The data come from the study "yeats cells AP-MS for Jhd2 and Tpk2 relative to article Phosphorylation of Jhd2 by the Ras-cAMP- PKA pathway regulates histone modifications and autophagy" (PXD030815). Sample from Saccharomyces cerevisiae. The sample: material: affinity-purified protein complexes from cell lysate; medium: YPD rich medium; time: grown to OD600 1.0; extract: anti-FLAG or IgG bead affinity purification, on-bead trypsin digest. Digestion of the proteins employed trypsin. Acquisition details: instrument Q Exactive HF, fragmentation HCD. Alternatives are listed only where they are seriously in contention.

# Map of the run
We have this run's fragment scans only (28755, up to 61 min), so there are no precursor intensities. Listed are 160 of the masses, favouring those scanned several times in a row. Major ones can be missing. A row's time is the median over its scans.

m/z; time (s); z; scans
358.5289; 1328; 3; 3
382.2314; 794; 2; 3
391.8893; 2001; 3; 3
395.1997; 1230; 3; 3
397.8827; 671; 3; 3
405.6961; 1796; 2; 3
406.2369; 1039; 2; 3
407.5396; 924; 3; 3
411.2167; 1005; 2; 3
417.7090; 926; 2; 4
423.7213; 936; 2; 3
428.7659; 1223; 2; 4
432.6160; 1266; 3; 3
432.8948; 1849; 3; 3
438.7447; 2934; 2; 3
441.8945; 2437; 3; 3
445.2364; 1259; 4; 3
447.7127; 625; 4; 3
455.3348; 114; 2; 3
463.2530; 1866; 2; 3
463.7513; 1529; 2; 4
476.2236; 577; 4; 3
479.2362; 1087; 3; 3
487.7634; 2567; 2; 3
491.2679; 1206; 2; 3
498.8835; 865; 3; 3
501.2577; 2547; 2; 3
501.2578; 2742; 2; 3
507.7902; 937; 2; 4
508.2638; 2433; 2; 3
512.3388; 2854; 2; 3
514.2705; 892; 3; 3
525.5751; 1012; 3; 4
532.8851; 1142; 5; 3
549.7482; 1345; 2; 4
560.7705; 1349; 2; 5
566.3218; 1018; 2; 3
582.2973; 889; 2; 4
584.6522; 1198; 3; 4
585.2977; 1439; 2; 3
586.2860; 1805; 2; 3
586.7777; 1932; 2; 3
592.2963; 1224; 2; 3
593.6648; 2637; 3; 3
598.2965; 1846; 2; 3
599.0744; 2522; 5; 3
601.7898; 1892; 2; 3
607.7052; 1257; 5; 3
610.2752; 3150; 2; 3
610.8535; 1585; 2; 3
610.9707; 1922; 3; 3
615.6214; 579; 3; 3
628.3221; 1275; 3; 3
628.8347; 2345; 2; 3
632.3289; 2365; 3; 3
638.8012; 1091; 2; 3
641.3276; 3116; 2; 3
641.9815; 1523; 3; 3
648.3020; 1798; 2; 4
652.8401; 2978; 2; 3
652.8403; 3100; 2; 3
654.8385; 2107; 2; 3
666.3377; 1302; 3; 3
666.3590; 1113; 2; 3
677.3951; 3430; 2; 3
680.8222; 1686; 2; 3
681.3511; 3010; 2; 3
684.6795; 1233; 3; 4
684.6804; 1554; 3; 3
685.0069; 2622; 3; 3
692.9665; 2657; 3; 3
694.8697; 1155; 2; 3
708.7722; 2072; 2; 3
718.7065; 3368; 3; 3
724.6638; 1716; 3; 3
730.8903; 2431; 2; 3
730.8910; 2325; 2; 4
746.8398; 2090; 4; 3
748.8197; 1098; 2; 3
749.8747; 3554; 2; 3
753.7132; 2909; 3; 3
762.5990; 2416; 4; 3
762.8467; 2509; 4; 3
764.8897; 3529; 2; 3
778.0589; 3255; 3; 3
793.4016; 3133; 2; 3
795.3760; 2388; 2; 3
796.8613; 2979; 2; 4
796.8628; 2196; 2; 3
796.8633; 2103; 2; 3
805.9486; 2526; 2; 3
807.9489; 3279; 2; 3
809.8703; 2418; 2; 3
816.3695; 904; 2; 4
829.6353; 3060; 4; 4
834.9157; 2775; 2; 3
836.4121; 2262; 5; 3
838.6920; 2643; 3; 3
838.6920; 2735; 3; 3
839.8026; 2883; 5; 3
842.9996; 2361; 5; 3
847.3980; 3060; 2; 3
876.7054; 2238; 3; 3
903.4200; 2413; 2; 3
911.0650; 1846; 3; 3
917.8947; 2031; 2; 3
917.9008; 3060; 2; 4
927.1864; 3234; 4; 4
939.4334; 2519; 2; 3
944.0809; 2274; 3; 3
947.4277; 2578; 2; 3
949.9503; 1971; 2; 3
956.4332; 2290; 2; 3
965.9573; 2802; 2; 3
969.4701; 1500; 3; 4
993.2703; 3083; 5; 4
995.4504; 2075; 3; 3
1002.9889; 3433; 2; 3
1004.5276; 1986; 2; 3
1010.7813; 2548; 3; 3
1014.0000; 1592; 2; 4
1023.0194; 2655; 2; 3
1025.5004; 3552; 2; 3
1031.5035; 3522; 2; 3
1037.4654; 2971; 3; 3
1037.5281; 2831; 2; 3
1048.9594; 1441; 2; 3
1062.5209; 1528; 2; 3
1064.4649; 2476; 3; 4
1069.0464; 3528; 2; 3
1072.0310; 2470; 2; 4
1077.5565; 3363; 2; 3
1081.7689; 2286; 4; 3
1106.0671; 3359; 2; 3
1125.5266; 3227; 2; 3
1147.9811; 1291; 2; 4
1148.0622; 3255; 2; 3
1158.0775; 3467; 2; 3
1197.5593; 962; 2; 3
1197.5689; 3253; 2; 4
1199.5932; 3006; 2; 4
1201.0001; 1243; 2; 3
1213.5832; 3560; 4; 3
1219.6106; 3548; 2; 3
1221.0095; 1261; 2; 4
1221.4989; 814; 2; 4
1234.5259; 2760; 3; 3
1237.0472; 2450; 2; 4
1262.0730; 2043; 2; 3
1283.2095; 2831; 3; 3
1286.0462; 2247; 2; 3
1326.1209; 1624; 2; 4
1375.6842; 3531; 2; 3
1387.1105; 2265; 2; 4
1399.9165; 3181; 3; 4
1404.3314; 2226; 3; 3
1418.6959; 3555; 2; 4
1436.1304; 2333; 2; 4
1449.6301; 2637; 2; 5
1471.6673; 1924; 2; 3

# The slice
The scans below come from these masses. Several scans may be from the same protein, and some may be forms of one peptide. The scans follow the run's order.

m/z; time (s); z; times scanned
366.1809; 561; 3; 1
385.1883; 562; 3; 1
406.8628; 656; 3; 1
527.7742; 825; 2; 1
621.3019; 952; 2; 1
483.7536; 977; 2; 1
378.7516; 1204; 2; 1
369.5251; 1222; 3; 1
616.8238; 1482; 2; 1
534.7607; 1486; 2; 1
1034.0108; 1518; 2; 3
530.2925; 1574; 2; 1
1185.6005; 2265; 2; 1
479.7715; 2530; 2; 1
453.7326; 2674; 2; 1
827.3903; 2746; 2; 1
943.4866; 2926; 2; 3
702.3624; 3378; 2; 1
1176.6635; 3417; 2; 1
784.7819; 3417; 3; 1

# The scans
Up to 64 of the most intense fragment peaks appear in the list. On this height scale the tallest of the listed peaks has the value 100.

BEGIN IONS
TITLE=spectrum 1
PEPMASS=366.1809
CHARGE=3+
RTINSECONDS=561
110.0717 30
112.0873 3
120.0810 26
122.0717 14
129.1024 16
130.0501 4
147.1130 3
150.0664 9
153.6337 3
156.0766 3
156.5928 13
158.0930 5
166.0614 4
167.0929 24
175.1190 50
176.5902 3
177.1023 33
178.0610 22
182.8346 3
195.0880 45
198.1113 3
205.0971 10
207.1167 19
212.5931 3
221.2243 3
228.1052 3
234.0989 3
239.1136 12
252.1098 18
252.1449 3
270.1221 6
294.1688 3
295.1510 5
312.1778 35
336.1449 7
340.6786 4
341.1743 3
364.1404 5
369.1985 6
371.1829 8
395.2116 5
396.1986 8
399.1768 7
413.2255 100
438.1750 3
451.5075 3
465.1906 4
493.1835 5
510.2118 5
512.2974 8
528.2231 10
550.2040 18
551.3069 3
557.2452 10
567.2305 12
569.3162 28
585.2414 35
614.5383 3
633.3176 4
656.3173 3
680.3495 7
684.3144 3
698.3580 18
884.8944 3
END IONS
Proposed sequence: GHGFEGVTHR
Chance of being right: 99%
Alternatives: nothing close
Protein: Large ribosomal subunit protein uL3 (RPL3, P14126)
Ion assignments: imm(H) (110.0717), imm(R-NH3) (112.0873), imm(F) (120.0810), y2^2 (156.5928), y1-NH3 (158.0930), a2 (167.0929), y1 (175.1190), int. GF-CO (177.1023), b2 (195.0880), y3-H2O^2 (198.1113), int. GF (205.0971), y3^2 (207.1167), b3-H2O (234.0989), int. TH (239.1136), b3 (252.1098), y2-H2O (294.1688), y2-NH3 (295.1510), y2 (312.1778), y6-H2O^2 (340.6786), y6-NH3^2 (341.1743), a4 (371.1829), y3-H2O (395.2116), y3-NH3 (396.1986), b4 (399.1768), y3 (413.2255), b5-H2O (510.2118), y4 (512.2974), b5 (528.2231), y5-H2O (551.3069), a6 (557.2452), b6-H2O (567.2305), y5 (569.3162), b6 (585.2414), a7 (656.3173), y6-H2O (680.3495), b7 (684.3144), y6 (698.3580)

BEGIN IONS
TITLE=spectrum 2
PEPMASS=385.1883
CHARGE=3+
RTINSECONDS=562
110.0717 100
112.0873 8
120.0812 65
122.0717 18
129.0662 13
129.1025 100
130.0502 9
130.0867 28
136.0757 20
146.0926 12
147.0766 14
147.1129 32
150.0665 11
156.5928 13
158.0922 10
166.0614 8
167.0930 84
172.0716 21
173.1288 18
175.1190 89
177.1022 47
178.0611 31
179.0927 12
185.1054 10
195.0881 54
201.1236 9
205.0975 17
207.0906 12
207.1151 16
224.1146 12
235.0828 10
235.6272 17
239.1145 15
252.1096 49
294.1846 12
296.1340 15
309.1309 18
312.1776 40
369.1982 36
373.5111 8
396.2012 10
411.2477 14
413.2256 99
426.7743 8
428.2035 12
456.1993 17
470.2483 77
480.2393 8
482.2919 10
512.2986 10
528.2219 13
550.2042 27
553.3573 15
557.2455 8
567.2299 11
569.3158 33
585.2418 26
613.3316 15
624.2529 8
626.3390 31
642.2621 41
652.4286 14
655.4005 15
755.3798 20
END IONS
Proposed sequence: GHGFE[Carbamidomethyl]GVTHR
Chance of being right: 35%
Alternatives: GHGFEGVTH[Carbamidomethyl]R (confidence 30%); anything else (confidence 35%)
Protein: Large ribosomal subunit protein uL3 (RPL3, P14126), if the peptide is right
Ion assignments for the leading candidate: imm(H) (110.0717), imm(R-NH3) (112.0873), imm(F) (120.0812), y2^2 (156.5928), y1-NH3 (158.0922), a2 (167.0930), int. VT-CO (173.1288), y1 (175.1190), int. GF-CO (177.1022), b2 (195.0881), int. VT (201.1236), int. GF (205.0975), y3^2 (207.1151), a3 (224.1146), int. TH (239.1145), b3 (252.1096), y2 (312.1776), y3-NH3 (396.2012), y3 (413.2256), y8^2 (480.2393), y4 (512.2986), int. HGFE[Carbamidomethyl] (528.2219), a5 (557.2455), b5-H2O (567.2299), y5 (569.3158), b5 (585.2418), b6-H2O (624.2529), b6 (642.2621), y6 (755.3798)

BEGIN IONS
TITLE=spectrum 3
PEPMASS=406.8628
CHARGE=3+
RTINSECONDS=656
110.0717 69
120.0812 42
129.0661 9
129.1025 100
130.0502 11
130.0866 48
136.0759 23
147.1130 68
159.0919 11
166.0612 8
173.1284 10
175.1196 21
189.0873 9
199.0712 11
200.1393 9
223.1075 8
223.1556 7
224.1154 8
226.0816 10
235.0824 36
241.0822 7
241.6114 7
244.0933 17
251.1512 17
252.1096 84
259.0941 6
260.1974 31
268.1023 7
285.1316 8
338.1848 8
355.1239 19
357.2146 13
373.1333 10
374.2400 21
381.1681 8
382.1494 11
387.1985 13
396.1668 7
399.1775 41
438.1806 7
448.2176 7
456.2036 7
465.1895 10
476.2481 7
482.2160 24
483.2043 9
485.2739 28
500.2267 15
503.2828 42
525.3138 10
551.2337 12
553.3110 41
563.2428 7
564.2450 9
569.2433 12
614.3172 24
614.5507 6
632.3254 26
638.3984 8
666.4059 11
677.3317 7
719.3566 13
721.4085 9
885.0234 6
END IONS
Proposed sequence: NHFTSEENLK
Chance of being right: 99%
Alternatives: nothing close
Protein: Mitochondrial protein import protein MAS5 (YDJ1, P25491)
Ion assignments: imm(H) (110.0717), imm(F) (120.0812), y1-H2O (129.1025), y1-NH3 (130.0866), y1 (147.1130), int. TS (189.0873), a2 (224.1154), int. EN-H2O (226.0816), b2-NH3 (235.0824), int. EE-H2O (241.0822), b4-H2O^2 (241.6114), int. EN (244.0933), b2 (252.1096), int. EE (259.0941), y2 (260.1974), int. EEN-H2O (355.1239), y3-NH3 (357.2146), int. EEN (373.1333), y3 (374.2400), b3-H2O (381.1681), b3-NH3 (382.1494), b3 (399.1775), b4-H2O (482.2160), b4-NH3 (483.2043), y4-H2O (485.2739), b4 (500.2267), y4 (503.2828), b5-H2O (569.2433), y5-H2O (614.3172), y5 (632.3254), y6 (719.3566)

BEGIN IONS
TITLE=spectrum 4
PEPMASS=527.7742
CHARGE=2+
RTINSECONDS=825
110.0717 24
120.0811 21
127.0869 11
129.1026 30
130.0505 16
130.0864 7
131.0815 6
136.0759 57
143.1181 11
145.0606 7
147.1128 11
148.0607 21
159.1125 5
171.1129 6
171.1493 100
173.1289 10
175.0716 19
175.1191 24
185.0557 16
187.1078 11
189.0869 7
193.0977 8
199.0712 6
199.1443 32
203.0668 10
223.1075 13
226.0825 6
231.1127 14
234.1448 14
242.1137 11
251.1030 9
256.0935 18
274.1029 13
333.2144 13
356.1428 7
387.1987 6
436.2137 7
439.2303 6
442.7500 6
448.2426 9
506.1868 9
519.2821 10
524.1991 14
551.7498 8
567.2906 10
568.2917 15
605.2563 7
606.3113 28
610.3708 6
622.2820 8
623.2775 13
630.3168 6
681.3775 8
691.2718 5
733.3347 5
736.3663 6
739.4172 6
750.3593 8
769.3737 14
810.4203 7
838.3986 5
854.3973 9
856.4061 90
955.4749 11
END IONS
Proposed sequence: VVSYSADVSK
Chance of being right: 99%
Alternatives: nothing close
Protein: Pyrroline-5-carboxylate reductase (PRO3, P32263)
Ion assignments: y1-H2O (129.1026), y1-NH3 (130.0864), imm(Y) (136.0759), y1 (147.1128), int. VS-CO (159.1125), a2 (171.1493), int. VS (187.1078), b2 (199.1443), int. SY-CO (223.1075), y2 (234.1448), int. SY (251.1030), int. SAD-H2O (256.0935), int. SAD (274.1029), y3 (333.2144), y4 (448.2426), y5 (519.2821), y6 (606.3113), y7 (769.3737), y8-H2O (838.3986), y8 (856.4061), y9 (955.4749)

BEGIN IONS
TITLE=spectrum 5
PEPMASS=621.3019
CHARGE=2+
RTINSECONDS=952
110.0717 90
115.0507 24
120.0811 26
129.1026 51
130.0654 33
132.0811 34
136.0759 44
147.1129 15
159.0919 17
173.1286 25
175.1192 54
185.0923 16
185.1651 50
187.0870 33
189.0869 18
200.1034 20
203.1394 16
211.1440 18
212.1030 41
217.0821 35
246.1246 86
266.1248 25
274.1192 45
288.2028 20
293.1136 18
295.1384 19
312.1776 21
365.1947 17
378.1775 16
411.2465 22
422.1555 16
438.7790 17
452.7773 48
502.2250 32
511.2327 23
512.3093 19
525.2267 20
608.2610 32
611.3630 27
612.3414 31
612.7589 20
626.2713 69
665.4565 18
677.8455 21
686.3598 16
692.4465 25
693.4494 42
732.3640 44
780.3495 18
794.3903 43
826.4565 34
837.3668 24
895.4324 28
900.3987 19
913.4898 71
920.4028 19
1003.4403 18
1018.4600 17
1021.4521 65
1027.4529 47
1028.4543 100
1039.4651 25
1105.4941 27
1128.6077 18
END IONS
Proposed sequence: HQVC[Carbamidomethyl]TPGGTTIA
Chance of being right: 99%
Alternatives: nothing close
Protein: Pyrroline-5-carboxylate reductase (PRO3, P32263)
Ion assignments: imm(H) (110.0717), y2 (203.1394), int. PGG (212.1030), b2 (266.1248), b3 (365.1947), b10-H2O^2 (511.2327), b4 (525.2267), b5-H2O (608.2610), b5 (626.2713), b7 (780.3495), b8 (837.3668), b9-H2O (920.4028), b10-H2O (1021.4521), b10 (1039.4651)

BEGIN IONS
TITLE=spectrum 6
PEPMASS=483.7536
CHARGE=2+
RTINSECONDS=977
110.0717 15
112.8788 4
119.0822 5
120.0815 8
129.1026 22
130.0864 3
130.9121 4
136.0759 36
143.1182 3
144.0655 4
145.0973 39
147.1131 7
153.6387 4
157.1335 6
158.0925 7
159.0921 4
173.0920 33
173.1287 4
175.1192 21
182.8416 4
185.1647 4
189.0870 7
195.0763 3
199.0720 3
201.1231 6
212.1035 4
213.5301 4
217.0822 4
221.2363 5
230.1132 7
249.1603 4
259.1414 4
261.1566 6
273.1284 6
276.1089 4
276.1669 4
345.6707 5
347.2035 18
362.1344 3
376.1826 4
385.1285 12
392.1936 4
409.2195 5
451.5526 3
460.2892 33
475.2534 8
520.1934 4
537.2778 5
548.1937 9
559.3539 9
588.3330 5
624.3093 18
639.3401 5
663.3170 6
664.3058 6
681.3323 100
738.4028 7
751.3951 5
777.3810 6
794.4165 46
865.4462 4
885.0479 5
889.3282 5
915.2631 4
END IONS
Proposed sequence: TAIGSQSFR
Chance of being right: 99%
Alternatives: nothing close
Protein: Tubulin beta chain (TUB2, P02557)
Ion assignments: imm(F) (120.0815), a2 (145.0973), y1-NH3 (158.0925), b2 (173.0920), y1 (175.1192), y3-NH3 (392.1936), y3 (409.2195), y4 (537.2778), y5 (624.3093), y6-H2O (663.3170), y6-NH3 (664.3058), y6 (681.3323), y7 (794.4165), y8 (865.4462)

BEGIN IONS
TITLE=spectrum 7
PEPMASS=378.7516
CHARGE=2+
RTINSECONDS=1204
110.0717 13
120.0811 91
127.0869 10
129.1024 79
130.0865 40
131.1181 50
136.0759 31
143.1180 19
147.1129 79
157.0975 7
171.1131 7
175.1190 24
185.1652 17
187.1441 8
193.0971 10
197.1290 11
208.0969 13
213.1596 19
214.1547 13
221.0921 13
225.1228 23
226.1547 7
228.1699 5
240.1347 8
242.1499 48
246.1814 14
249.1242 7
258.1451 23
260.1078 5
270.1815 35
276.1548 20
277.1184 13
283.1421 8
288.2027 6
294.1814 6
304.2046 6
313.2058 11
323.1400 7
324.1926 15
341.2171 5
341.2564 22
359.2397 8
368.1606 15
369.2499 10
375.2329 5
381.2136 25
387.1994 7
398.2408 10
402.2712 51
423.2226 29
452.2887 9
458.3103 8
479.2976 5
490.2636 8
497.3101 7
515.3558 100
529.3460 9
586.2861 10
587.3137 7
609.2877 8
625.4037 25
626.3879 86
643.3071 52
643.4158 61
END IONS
Proposed sequence: IQLVGVK
Chance of being right: 99%
Alternatives: nothing close
Protein: 3-keto-steroid reductase ERG27 (ERG27, Q12452)
Ion assignments: y1-H2O (129.1024), y1-NH3 (130.0865), y1 (147.1129), a2 (214.1547), b2-NH3 (225.1228), y2-H2O (228.1699), b2 (242.1499), y2 (246.1814), int. LVG (270.1815), int. QLV (341.2171), int. LVGV (369.2499), int. QLVG (398.2408), y4 (402.2712), y5 (515.3558), y6-NH3 (626.3879), y6 (643.4158)

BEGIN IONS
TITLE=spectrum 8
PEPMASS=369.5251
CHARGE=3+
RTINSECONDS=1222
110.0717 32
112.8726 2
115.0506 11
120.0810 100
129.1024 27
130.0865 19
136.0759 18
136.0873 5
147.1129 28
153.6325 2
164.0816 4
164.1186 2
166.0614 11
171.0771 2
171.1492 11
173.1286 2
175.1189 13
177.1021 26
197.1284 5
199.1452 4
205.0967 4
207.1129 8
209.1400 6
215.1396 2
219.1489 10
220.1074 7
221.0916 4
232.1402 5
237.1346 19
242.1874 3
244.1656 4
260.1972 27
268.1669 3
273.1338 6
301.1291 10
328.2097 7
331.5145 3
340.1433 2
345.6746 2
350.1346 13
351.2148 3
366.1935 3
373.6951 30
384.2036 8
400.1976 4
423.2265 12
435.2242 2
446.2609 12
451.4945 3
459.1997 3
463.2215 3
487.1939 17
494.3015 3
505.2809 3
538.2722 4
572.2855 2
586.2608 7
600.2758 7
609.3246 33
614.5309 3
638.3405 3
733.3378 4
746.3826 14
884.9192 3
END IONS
Proposed sequence: GGFVHYGEIK
Chance of being right: 99%
Alternatives: nothing close
Protein: Large ribosomal subunit protein uL3 (RPL3, P14126)
Ion assignments: imm(H) (110.0717), b2 (115.0506), imm(F) (120.0810), y1-H2O (129.1024), y1-NH3 (130.0865), imm(Y) (136.0759), y1 (147.1129), int. GF-CO (177.1021), int. GF (205.0967), int. VH-CO (209.1400), int. YG (221.0916), int. VH (237.1346), y2-H2O (242.1874), y2 (260.1972), int. HY-CO (273.1338), int. HY (301.1291), y8^3 (331.5145), int. YGE (350.1346), y6^2 (373.6951), int. FVH (384.2036), int. VHY (400.1976), y7^2 (423.2265), y4 (446.2609), int. YGEI (463.2215), int. HYGE (487.1939), y5 (609.3246), y6 (746.3826)

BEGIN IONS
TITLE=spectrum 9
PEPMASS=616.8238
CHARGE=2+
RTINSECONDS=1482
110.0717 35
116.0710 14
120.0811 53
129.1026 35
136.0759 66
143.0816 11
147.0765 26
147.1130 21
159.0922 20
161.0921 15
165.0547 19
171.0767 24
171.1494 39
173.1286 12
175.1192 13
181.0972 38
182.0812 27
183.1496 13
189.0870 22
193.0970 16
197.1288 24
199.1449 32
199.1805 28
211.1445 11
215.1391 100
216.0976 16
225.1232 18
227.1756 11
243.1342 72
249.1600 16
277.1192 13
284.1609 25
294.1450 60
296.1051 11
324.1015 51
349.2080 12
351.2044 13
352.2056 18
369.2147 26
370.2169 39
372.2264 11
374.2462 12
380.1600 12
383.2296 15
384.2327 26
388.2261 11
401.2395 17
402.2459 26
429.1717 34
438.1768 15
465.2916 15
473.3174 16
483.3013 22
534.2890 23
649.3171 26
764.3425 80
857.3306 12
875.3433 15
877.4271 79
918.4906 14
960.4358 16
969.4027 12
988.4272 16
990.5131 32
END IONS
Proposed sequence: ELIIDDANTTK
Chance of being right: 99%
Alternatives: nothing close
Protein: Retrograde regulation protein 2 (RTG2, P32608)
Ion assignments: y1-H2O (129.1026), y1 (147.1130), a2 (215.1391), b2-H2O (225.1232), b2 (243.1342), y3 (349.2080), y5 (534.2890), y6 (649.3171), y7 (764.3425), y8 (877.4271), y9 (990.5131)

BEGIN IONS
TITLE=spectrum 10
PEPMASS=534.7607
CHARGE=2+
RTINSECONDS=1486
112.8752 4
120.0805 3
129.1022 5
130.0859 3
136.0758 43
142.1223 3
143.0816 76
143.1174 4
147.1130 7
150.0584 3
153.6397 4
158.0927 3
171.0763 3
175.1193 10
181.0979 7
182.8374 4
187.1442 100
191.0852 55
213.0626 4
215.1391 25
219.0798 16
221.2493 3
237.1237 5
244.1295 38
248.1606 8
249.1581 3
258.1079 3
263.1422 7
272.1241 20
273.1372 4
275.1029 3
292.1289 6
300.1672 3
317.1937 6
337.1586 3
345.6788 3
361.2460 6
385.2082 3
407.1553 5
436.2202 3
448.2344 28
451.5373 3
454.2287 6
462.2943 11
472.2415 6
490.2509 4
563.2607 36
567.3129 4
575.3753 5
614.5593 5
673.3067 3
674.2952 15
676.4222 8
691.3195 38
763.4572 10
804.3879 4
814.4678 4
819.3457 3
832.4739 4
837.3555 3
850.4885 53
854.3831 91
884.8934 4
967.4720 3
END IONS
Proposed sequence: TLYQDMAAR
Chance of being right: 99%
Alternatives: nothing close
Protein: Large ribosomal subunit protein eL20A (RPL20A, P0CX23)
Ion assignments: imm(Y) (136.0758), int. AA (143.0816), y1-NH3 (158.0927), y1 (175.1193), a2 (187.1442), b2 (215.1391), int. YQ (292.1289), y3-NH3 (300.1672), y3 (317.1937), y6-H2O^2 (337.1586), int. YQD (407.1553), y4 (448.2344), y5 (563.2607), y6-H2O (673.3067), y6-NH3 (674.2952), y6 (691.3195), y7-NH3 (837.3555), y7 (854.3831), y8 (967.4720)

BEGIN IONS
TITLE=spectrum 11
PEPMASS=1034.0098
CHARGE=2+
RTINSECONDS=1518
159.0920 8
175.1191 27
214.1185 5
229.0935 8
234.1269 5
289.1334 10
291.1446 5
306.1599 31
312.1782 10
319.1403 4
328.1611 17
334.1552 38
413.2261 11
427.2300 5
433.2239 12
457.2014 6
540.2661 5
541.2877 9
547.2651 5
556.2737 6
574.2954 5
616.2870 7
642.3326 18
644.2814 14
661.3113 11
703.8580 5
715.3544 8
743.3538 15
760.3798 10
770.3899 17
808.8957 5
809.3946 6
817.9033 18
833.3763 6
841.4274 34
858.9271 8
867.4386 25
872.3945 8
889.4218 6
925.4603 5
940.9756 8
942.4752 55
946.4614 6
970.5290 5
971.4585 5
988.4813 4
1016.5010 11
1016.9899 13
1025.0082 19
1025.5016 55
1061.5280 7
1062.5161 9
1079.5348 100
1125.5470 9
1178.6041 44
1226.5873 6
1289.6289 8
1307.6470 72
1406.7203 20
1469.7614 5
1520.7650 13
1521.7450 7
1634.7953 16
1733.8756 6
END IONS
Proposed sequence: WFVNNVEVHTAQTQTHR
Chance of being right: 99%
Alternatives: nothing close
Ion assignments: imm(W) (159.0920), y1 (175.1191), int. VN (214.1185), int. NN (229.0935), a2 (306.1599), y2 (312.1782), int. VNN (328.1611), b2 (334.1552), y3 (413.2261), int. VNNV (427.2300), b3 (433.2239), int. NNVE (457.2014), y9^2 (540.2661), y4 (541.2877), b4 (547.2651), y5 (642.3326), b5-NH3 (644.2814), b5 (661.3113), y12^2 (703.8580), b6-NH3 (743.3538), b6 (760.3798), y6 (770.3899), y14-H2O^2 (808.8957), y14-NH3^2 (809.3946), y14^2 (817.9033), y7 (841.4274), y15-NH3^2 (858.9271), y15^2 (867.4386), b7-NH3 (872.3945), b7 (889.4218), y16^2 (940.9756), y8 (942.4752), b8-NH3 (971.4585), b8 (988.4813), prec-H2O^2 (1025.0082), prec-NH3^2 (1025.5016), y9-H2O (1061.5280), y9-NH3 (1062.5161), y9 (1079.5348), b9 (1125.5470), y10 (1178.6041), b10 (1226.5873), y11-H2O (1289.6289), y11 (1307.6470), y12 (1406.7203), y13 (1520.7650), y14 (1634.7953), y15 (1733.8756)

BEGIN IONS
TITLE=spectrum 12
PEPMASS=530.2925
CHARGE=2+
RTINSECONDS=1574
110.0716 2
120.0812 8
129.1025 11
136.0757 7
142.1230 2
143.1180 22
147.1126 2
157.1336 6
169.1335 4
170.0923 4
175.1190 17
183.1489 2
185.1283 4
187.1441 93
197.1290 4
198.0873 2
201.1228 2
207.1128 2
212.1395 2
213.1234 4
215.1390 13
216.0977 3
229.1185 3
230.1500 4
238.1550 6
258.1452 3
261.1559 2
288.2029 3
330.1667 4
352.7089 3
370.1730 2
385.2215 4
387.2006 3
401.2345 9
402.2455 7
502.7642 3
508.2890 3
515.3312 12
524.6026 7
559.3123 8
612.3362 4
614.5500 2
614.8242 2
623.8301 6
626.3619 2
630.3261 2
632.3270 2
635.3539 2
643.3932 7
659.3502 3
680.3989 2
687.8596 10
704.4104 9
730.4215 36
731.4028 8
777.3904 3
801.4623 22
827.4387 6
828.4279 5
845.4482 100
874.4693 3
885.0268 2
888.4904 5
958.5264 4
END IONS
Proposed sequence: TLDSQLNLR
Chance of being right: 99%
Alternatives: nothing close
Protein: Glutamate--tRNA ligase, cytoplasmic (GUS1, P46655)
Ion assignments: y1 (175.1190), a2 (187.1441), b2-H2O (197.1290), int. SQ-H2O (198.0873), int. LD-CO (201.1228), b2 (215.1390), int. SQ (216.0977), int. LD (229.1185), y2 (288.2029), b3 (330.1667), y3-NH3 (385.2215), y3 (402.2455), y4 (515.3312), y5-NH3 (626.3619), y5 (643.3932), y6 (730.4215), y7-H2O (827.4387), y7-NH3 (828.4279), y7 (845.4482), y8 (958.5264)

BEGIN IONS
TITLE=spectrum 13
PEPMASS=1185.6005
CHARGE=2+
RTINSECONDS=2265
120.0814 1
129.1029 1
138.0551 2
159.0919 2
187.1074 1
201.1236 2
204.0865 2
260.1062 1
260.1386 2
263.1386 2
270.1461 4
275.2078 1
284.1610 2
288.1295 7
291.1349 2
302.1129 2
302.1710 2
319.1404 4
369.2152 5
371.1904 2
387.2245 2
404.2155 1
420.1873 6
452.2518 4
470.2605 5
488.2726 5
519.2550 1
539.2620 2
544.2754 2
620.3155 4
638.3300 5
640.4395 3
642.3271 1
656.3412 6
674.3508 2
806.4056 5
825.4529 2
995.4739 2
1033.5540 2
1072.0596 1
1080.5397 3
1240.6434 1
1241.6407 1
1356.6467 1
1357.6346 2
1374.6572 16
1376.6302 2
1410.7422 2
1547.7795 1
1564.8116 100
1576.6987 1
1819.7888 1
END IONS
Proposed sequence: no reliable match

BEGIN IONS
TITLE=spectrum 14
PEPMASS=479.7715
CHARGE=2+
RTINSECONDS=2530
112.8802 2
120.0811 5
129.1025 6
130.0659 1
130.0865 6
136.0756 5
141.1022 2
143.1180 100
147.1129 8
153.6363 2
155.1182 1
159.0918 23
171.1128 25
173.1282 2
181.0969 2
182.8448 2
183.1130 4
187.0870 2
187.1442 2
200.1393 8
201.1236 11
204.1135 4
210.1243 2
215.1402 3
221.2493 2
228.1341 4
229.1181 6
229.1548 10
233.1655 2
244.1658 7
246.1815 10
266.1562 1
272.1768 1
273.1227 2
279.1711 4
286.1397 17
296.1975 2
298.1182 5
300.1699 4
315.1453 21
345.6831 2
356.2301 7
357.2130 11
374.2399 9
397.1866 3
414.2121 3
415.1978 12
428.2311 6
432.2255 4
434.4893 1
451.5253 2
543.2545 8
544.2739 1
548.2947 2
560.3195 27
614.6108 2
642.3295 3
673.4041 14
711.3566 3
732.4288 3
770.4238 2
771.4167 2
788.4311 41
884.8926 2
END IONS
Proposed sequence: GIDWIGAVK
Chance of being right: 99%
Alternatives: nothing close
Protein: 3-keto-steroid reductase ERG27 (ERG27, Q12452)
Ion assignments: y1-H2O (129.1025), y1-NH3 (130.0865), a2 (143.1180), y1 (147.1129), imm(W) (159.0918), b2 (171.1128), int. ID-CO (201.1236), int. GAV (228.1341), int. ID (229.1181), y2-NH3 (229.1548), y5^2 (244.1658), y2 (246.1815), int. WI-CO (272.1768), b3 (286.1397), int. WI (300.1699), y4-H2O (356.2301), y4-NH3 (357.2130), y4 (374.2399), int. IDW (415.1978), int. WIGA (428.2311), b6 (642.3295), y6 (673.4041), y7-H2O (770.4238), y7 (788.4311)

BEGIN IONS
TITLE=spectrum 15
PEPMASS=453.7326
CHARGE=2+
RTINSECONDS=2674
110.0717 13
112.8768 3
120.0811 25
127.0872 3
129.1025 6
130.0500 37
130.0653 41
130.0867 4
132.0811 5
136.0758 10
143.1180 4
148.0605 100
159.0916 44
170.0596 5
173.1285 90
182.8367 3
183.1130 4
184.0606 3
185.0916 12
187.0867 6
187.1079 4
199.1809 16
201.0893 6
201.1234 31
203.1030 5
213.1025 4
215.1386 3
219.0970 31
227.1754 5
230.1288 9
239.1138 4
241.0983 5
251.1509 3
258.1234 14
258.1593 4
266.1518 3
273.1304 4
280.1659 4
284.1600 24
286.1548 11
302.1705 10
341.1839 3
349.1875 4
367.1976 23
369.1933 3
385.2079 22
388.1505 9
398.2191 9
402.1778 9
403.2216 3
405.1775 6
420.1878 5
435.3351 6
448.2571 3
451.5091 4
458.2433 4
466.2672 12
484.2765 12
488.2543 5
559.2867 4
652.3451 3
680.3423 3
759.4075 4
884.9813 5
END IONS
Proposed sequence: SLTTVWAE
Chance of being right: 99%
Alternatives: nothing close
Protein: Large ribosomal subunit protein uL3 (RPL3, P14126)
Ion assignments: y1-H2O (130.0500), y1 (148.0605), imm(W) (159.0916), a2 (173.1285), b2-H2O (183.1130), int. TT-H2O (185.0916), y2-H2O (201.0893), b2 (201.1234), int. TT (203.1030), int. LT (215.1386), y2 (219.0970), int. WA-CO (230.1288), int. WA (258.1234), int. VW-CO (258.1593), b3-H2O (284.1600), int. VW (286.1548), b3 (302.1705), b4-H2O (385.2079), b4 (403.2216), y3 (405.1775), int. TVWA (458.2433), b5-H2O (484.2765), int. TTVW (488.2543), b7 (759.4075)

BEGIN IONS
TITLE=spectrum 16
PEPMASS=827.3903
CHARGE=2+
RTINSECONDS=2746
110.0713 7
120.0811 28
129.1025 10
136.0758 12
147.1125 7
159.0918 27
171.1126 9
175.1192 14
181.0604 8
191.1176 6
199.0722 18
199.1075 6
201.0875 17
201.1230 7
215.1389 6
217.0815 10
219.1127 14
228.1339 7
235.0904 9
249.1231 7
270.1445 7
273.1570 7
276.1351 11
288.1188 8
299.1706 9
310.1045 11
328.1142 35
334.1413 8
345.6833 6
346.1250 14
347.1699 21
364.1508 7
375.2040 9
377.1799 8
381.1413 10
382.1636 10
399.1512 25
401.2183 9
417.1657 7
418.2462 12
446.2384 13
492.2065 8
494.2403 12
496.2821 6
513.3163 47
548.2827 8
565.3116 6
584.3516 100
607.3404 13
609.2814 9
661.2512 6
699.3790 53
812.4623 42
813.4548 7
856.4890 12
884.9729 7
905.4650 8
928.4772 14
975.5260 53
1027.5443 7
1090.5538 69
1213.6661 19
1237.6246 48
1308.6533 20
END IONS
Proposed sequence: ESEAFDYLDAPIQR
Chance of being right: 99%
Alternatives: nothing close
Protein: Pyruvate dehydrogenase E1 component subunit beta, mitochondrial (PDB1, P32473)
Ion assignments: imm(F) (120.0811), imm(Y) (136.0758), y1 (175.1192), int. AF-CO (191.1176), b2-H2O (199.0722), int. EA (201.0875), b2 (217.0815), int. AF (219.1127), int. SEA (288.1188), b3-H2O (328.1142), int. AFD (334.1413), b3 (346.1250), b4-H2O (399.1512), b4 (417.1657), y4 (513.3163), y5 (584.3516), b6-H2O (661.2512), y6 (699.3790), y7 (812.4623), y8 (975.5260), y9 (1090.5538), y10 (1237.6246), y11 (1308.6533)

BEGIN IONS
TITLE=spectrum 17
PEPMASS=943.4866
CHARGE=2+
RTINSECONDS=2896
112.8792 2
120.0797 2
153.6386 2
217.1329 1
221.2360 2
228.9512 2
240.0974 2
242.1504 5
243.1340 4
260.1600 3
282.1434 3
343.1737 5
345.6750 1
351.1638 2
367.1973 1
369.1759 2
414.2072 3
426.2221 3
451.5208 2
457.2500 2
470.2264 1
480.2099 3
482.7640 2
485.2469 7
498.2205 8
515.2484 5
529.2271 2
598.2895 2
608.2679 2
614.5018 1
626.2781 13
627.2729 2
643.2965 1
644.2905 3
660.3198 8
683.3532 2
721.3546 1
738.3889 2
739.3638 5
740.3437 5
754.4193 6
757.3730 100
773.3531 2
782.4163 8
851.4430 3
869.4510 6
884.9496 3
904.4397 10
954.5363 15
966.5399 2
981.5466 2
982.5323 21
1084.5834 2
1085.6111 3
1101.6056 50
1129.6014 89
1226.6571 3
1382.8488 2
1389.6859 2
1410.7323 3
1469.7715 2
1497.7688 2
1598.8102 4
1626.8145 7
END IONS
Proposed sequence: no confident match

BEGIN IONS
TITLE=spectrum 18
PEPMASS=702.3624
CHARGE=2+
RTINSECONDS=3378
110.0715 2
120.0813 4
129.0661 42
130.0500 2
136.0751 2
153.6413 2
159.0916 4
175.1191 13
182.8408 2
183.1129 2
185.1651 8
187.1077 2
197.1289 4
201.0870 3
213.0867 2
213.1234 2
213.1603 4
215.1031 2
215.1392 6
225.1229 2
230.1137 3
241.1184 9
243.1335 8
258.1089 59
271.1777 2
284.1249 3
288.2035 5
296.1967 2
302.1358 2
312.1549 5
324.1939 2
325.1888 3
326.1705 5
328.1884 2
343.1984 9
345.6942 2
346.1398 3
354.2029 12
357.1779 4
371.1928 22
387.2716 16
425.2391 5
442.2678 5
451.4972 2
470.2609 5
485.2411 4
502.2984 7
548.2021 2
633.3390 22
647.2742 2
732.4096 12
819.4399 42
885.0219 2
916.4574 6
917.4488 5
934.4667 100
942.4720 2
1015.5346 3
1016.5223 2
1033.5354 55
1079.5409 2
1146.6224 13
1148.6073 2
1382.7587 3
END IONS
Proposed sequence: GAELVDSVMDVIR
Chance of being right: 99%
Alternatives: nothing close
Protein: Tubulin beta chain (TUB2, P02557)
Ion assignments: b2 (129.0661), y1 (175.1191), int. LV-CO (185.1651), int. SV (187.1077), int. AE (201.0870), int. LV (213.1603), int. VD (215.1031), int. EL-CO (215.1392), int. EL-H2O (225.1229), a3 (230.1137), int. EL (243.1335), b3 (258.1089), y2-NH3 (271.1777), int. VDS-H2O (284.1249), y2 (288.2035), int. VDS (302.1358), int. LVD (328.1884), a4 (343.1984), b4 (371.1928), y3 (387.2716), a5 (442.2678), b5 (470.2609), y4 (502.2984), y5 (633.3390), y6 (732.4096), y7 (819.4399), y8-H2O (916.4574), y8-NH3 (917.4488), y8 (934.4667), y9 (1033.5354), y10 (1146.6224)

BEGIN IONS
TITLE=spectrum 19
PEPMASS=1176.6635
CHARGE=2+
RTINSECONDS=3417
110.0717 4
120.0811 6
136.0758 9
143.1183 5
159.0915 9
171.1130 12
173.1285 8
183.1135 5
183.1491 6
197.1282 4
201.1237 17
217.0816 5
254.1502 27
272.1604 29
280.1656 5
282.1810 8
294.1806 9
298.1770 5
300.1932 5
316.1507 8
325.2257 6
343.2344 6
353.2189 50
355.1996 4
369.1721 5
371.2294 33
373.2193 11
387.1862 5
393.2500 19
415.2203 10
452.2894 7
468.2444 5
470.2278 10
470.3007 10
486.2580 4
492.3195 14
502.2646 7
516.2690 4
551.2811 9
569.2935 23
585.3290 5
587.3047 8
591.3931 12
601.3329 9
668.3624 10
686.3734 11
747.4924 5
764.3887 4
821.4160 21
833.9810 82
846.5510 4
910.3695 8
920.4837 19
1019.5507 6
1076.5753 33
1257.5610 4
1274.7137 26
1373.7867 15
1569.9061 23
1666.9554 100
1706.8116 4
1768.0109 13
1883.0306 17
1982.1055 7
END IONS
Proposed sequence: AVTVVDTPPVVVVGVVGYVETPR
Chance of being right: 99%
Alternatives: nothing close
Protein: Large ribosomal subunit protein uL3 (RPL3, P14126)
Ion assignments: imm(Y) (136.0758), a2 (143.1183), b2 (171.1130), int. VT-CO (173.1285), int. VT-H2O (183.1135), int. PV (197.1282), int. VT (201.1237), int. DT (217.0816), b3-H2O (254.1502), b3 (272.1604), int. VTV-H2O (282.1810), int. PPV (294.1806), int. VTV (300.1932), int. VDT (316.1507), a4 (343.2344), b4-H2O (353.2189), b4 (371.2294), y3 (373.2193), int. PPVV (393.2500), int. TVVD (415.2203), b5-H2O (452.2894), b5 (470.3007), int. PPVVV (492.3195), y4 (502.2646), b6 (585.3290), y5 (601.3329), b7-H2O (668.3624), b7 (686.3734), y6 (764.3887), y7 (821.4160), y16^2 (833.9810), y8 (920.4837), y9 (1019.5507), y10 (1076.5753), y12 (1274.7137), y13 (1373.7867), y15 (1569.9061), y16 (1666.9554), y17 (1768.0109), y18 (1883.0306), y19 (1982.1055)

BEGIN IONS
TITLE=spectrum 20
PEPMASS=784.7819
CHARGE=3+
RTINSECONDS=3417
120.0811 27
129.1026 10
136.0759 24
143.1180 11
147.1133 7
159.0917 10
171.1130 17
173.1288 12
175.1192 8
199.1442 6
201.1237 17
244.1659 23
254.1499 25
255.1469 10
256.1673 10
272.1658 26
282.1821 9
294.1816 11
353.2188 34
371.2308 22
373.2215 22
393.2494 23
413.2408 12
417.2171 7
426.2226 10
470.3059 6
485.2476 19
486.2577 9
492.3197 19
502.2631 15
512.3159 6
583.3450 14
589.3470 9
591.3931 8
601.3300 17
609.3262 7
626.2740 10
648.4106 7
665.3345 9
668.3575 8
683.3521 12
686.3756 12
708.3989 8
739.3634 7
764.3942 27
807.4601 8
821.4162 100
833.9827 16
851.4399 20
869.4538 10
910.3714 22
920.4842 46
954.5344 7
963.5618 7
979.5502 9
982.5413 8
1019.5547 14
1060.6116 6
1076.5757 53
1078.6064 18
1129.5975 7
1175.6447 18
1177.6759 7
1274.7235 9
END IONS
Same neutral mass as scan 19, in a different charge state and at about the same time. The peaks in common include scan 19's y5, y6, y7, y8, y9, y10, y12 and y16^2.
Proposed sequence: AVTVVDTPPVVVVGVVGYVETPR
Chance of being right: 90%
Alternatives: nothing close
Protein: Large ribosomal subunit protein uL3 (RPL3, P14126)
Ion assignments: imm(Y) (136.0759), a2 (143.1180), b2 (171.1130), int. VT-CO (173.1288), y1 (175.1192), int. VV (199.1442), int. VT (201.1237), a3 (244.1659), b3-H2O (254.1499), y2-NH3 (255.1469), int. VVG (256.1673), int. PPV (294.1816), b4-H2O (353.2188), b4 (371.2308), y3 (373.2215), int. PPVV (393.2494), int. PPVVV (492.3197), y4 (502.2631), y5 (601.3300), b7-H2O (668.3575), b7 (686.3756), y6 (764.3942), y7 (821.4162), y16^2 (833.9827), y8 (920.4842), b10 (979.5502), y19-H2O^2 (982.5413), y9 (1019.5547), b11-H2O (1060.6116), y10 (1076.5757), b11 (1078.6064), y11 (1175.6447), b12 (1177.6759), y12 (1274.7235)

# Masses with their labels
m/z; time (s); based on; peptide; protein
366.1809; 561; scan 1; GHGFEGVTHR; RPL3
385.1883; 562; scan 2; GHGFE[Carbamidomethyl]GVTHR (only a guess); RPL3, if the peptide is right
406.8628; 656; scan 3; NHFTSEENLK; YDJ1
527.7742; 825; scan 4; VVSYSADVSK; PRO3
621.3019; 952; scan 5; HQVC[Carbamidomethyl]TPGGTTIA; PRO3
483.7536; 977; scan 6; TAIGSQSFR; TUB2
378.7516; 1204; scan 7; IQLVGVK; ERG27
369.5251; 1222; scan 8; GGFVHYGEIK; RPL3
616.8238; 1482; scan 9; ELIIDDANTTK; RTG2
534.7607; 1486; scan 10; TLYQDMAAR; RPL20A
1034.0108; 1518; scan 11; WFVNNVEVHTAQTQTHR; -
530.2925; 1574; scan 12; TLDSQLNLR; GUS1
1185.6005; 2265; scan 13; not assigned; -
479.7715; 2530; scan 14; GIDWIGAVK; ERG27
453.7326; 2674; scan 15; SLTTVWAE; RPL3
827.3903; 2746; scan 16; ESEAFDYLDAPIQR; PDB1
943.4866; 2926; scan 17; not assigned; -
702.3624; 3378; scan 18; GAELVDSVMDVIR; TUB2
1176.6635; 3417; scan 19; AVTVVDTPPVVVVGVVGYVETPR; RPL3
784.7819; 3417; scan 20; AVTVVDTPPVVVVGVVGYVETPR; RPL3

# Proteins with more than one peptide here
- Scans 1, 8, 15, 19 and 20: 4 peptides of Large ribosomal subunit protein uL3 (RPL3, P14126). These scans cover residues 75-97, 101-108, 223-232 and 309-318 of its 387 residues. Scan 2 may belong here too.
- Scans 4 and 5: 2 peptides of Pyrroline-5-carboxylate reductase (PRO3, P32263). These scans cover residues 147-156 and 242-253 of its 286 residues.
- Scans 6 and 18: 2 peptides of Tubulin beta chain (TUB2, P02557). These scans cover residues 109-121 and 274-282 of its 457 residues.
- Scans 7 and 14: 2 peptides of 3-keto-steroid reductase ERG27 (ERG27, Q12452). These scans cover residues 110-118 and 135-141 of its 347 residues.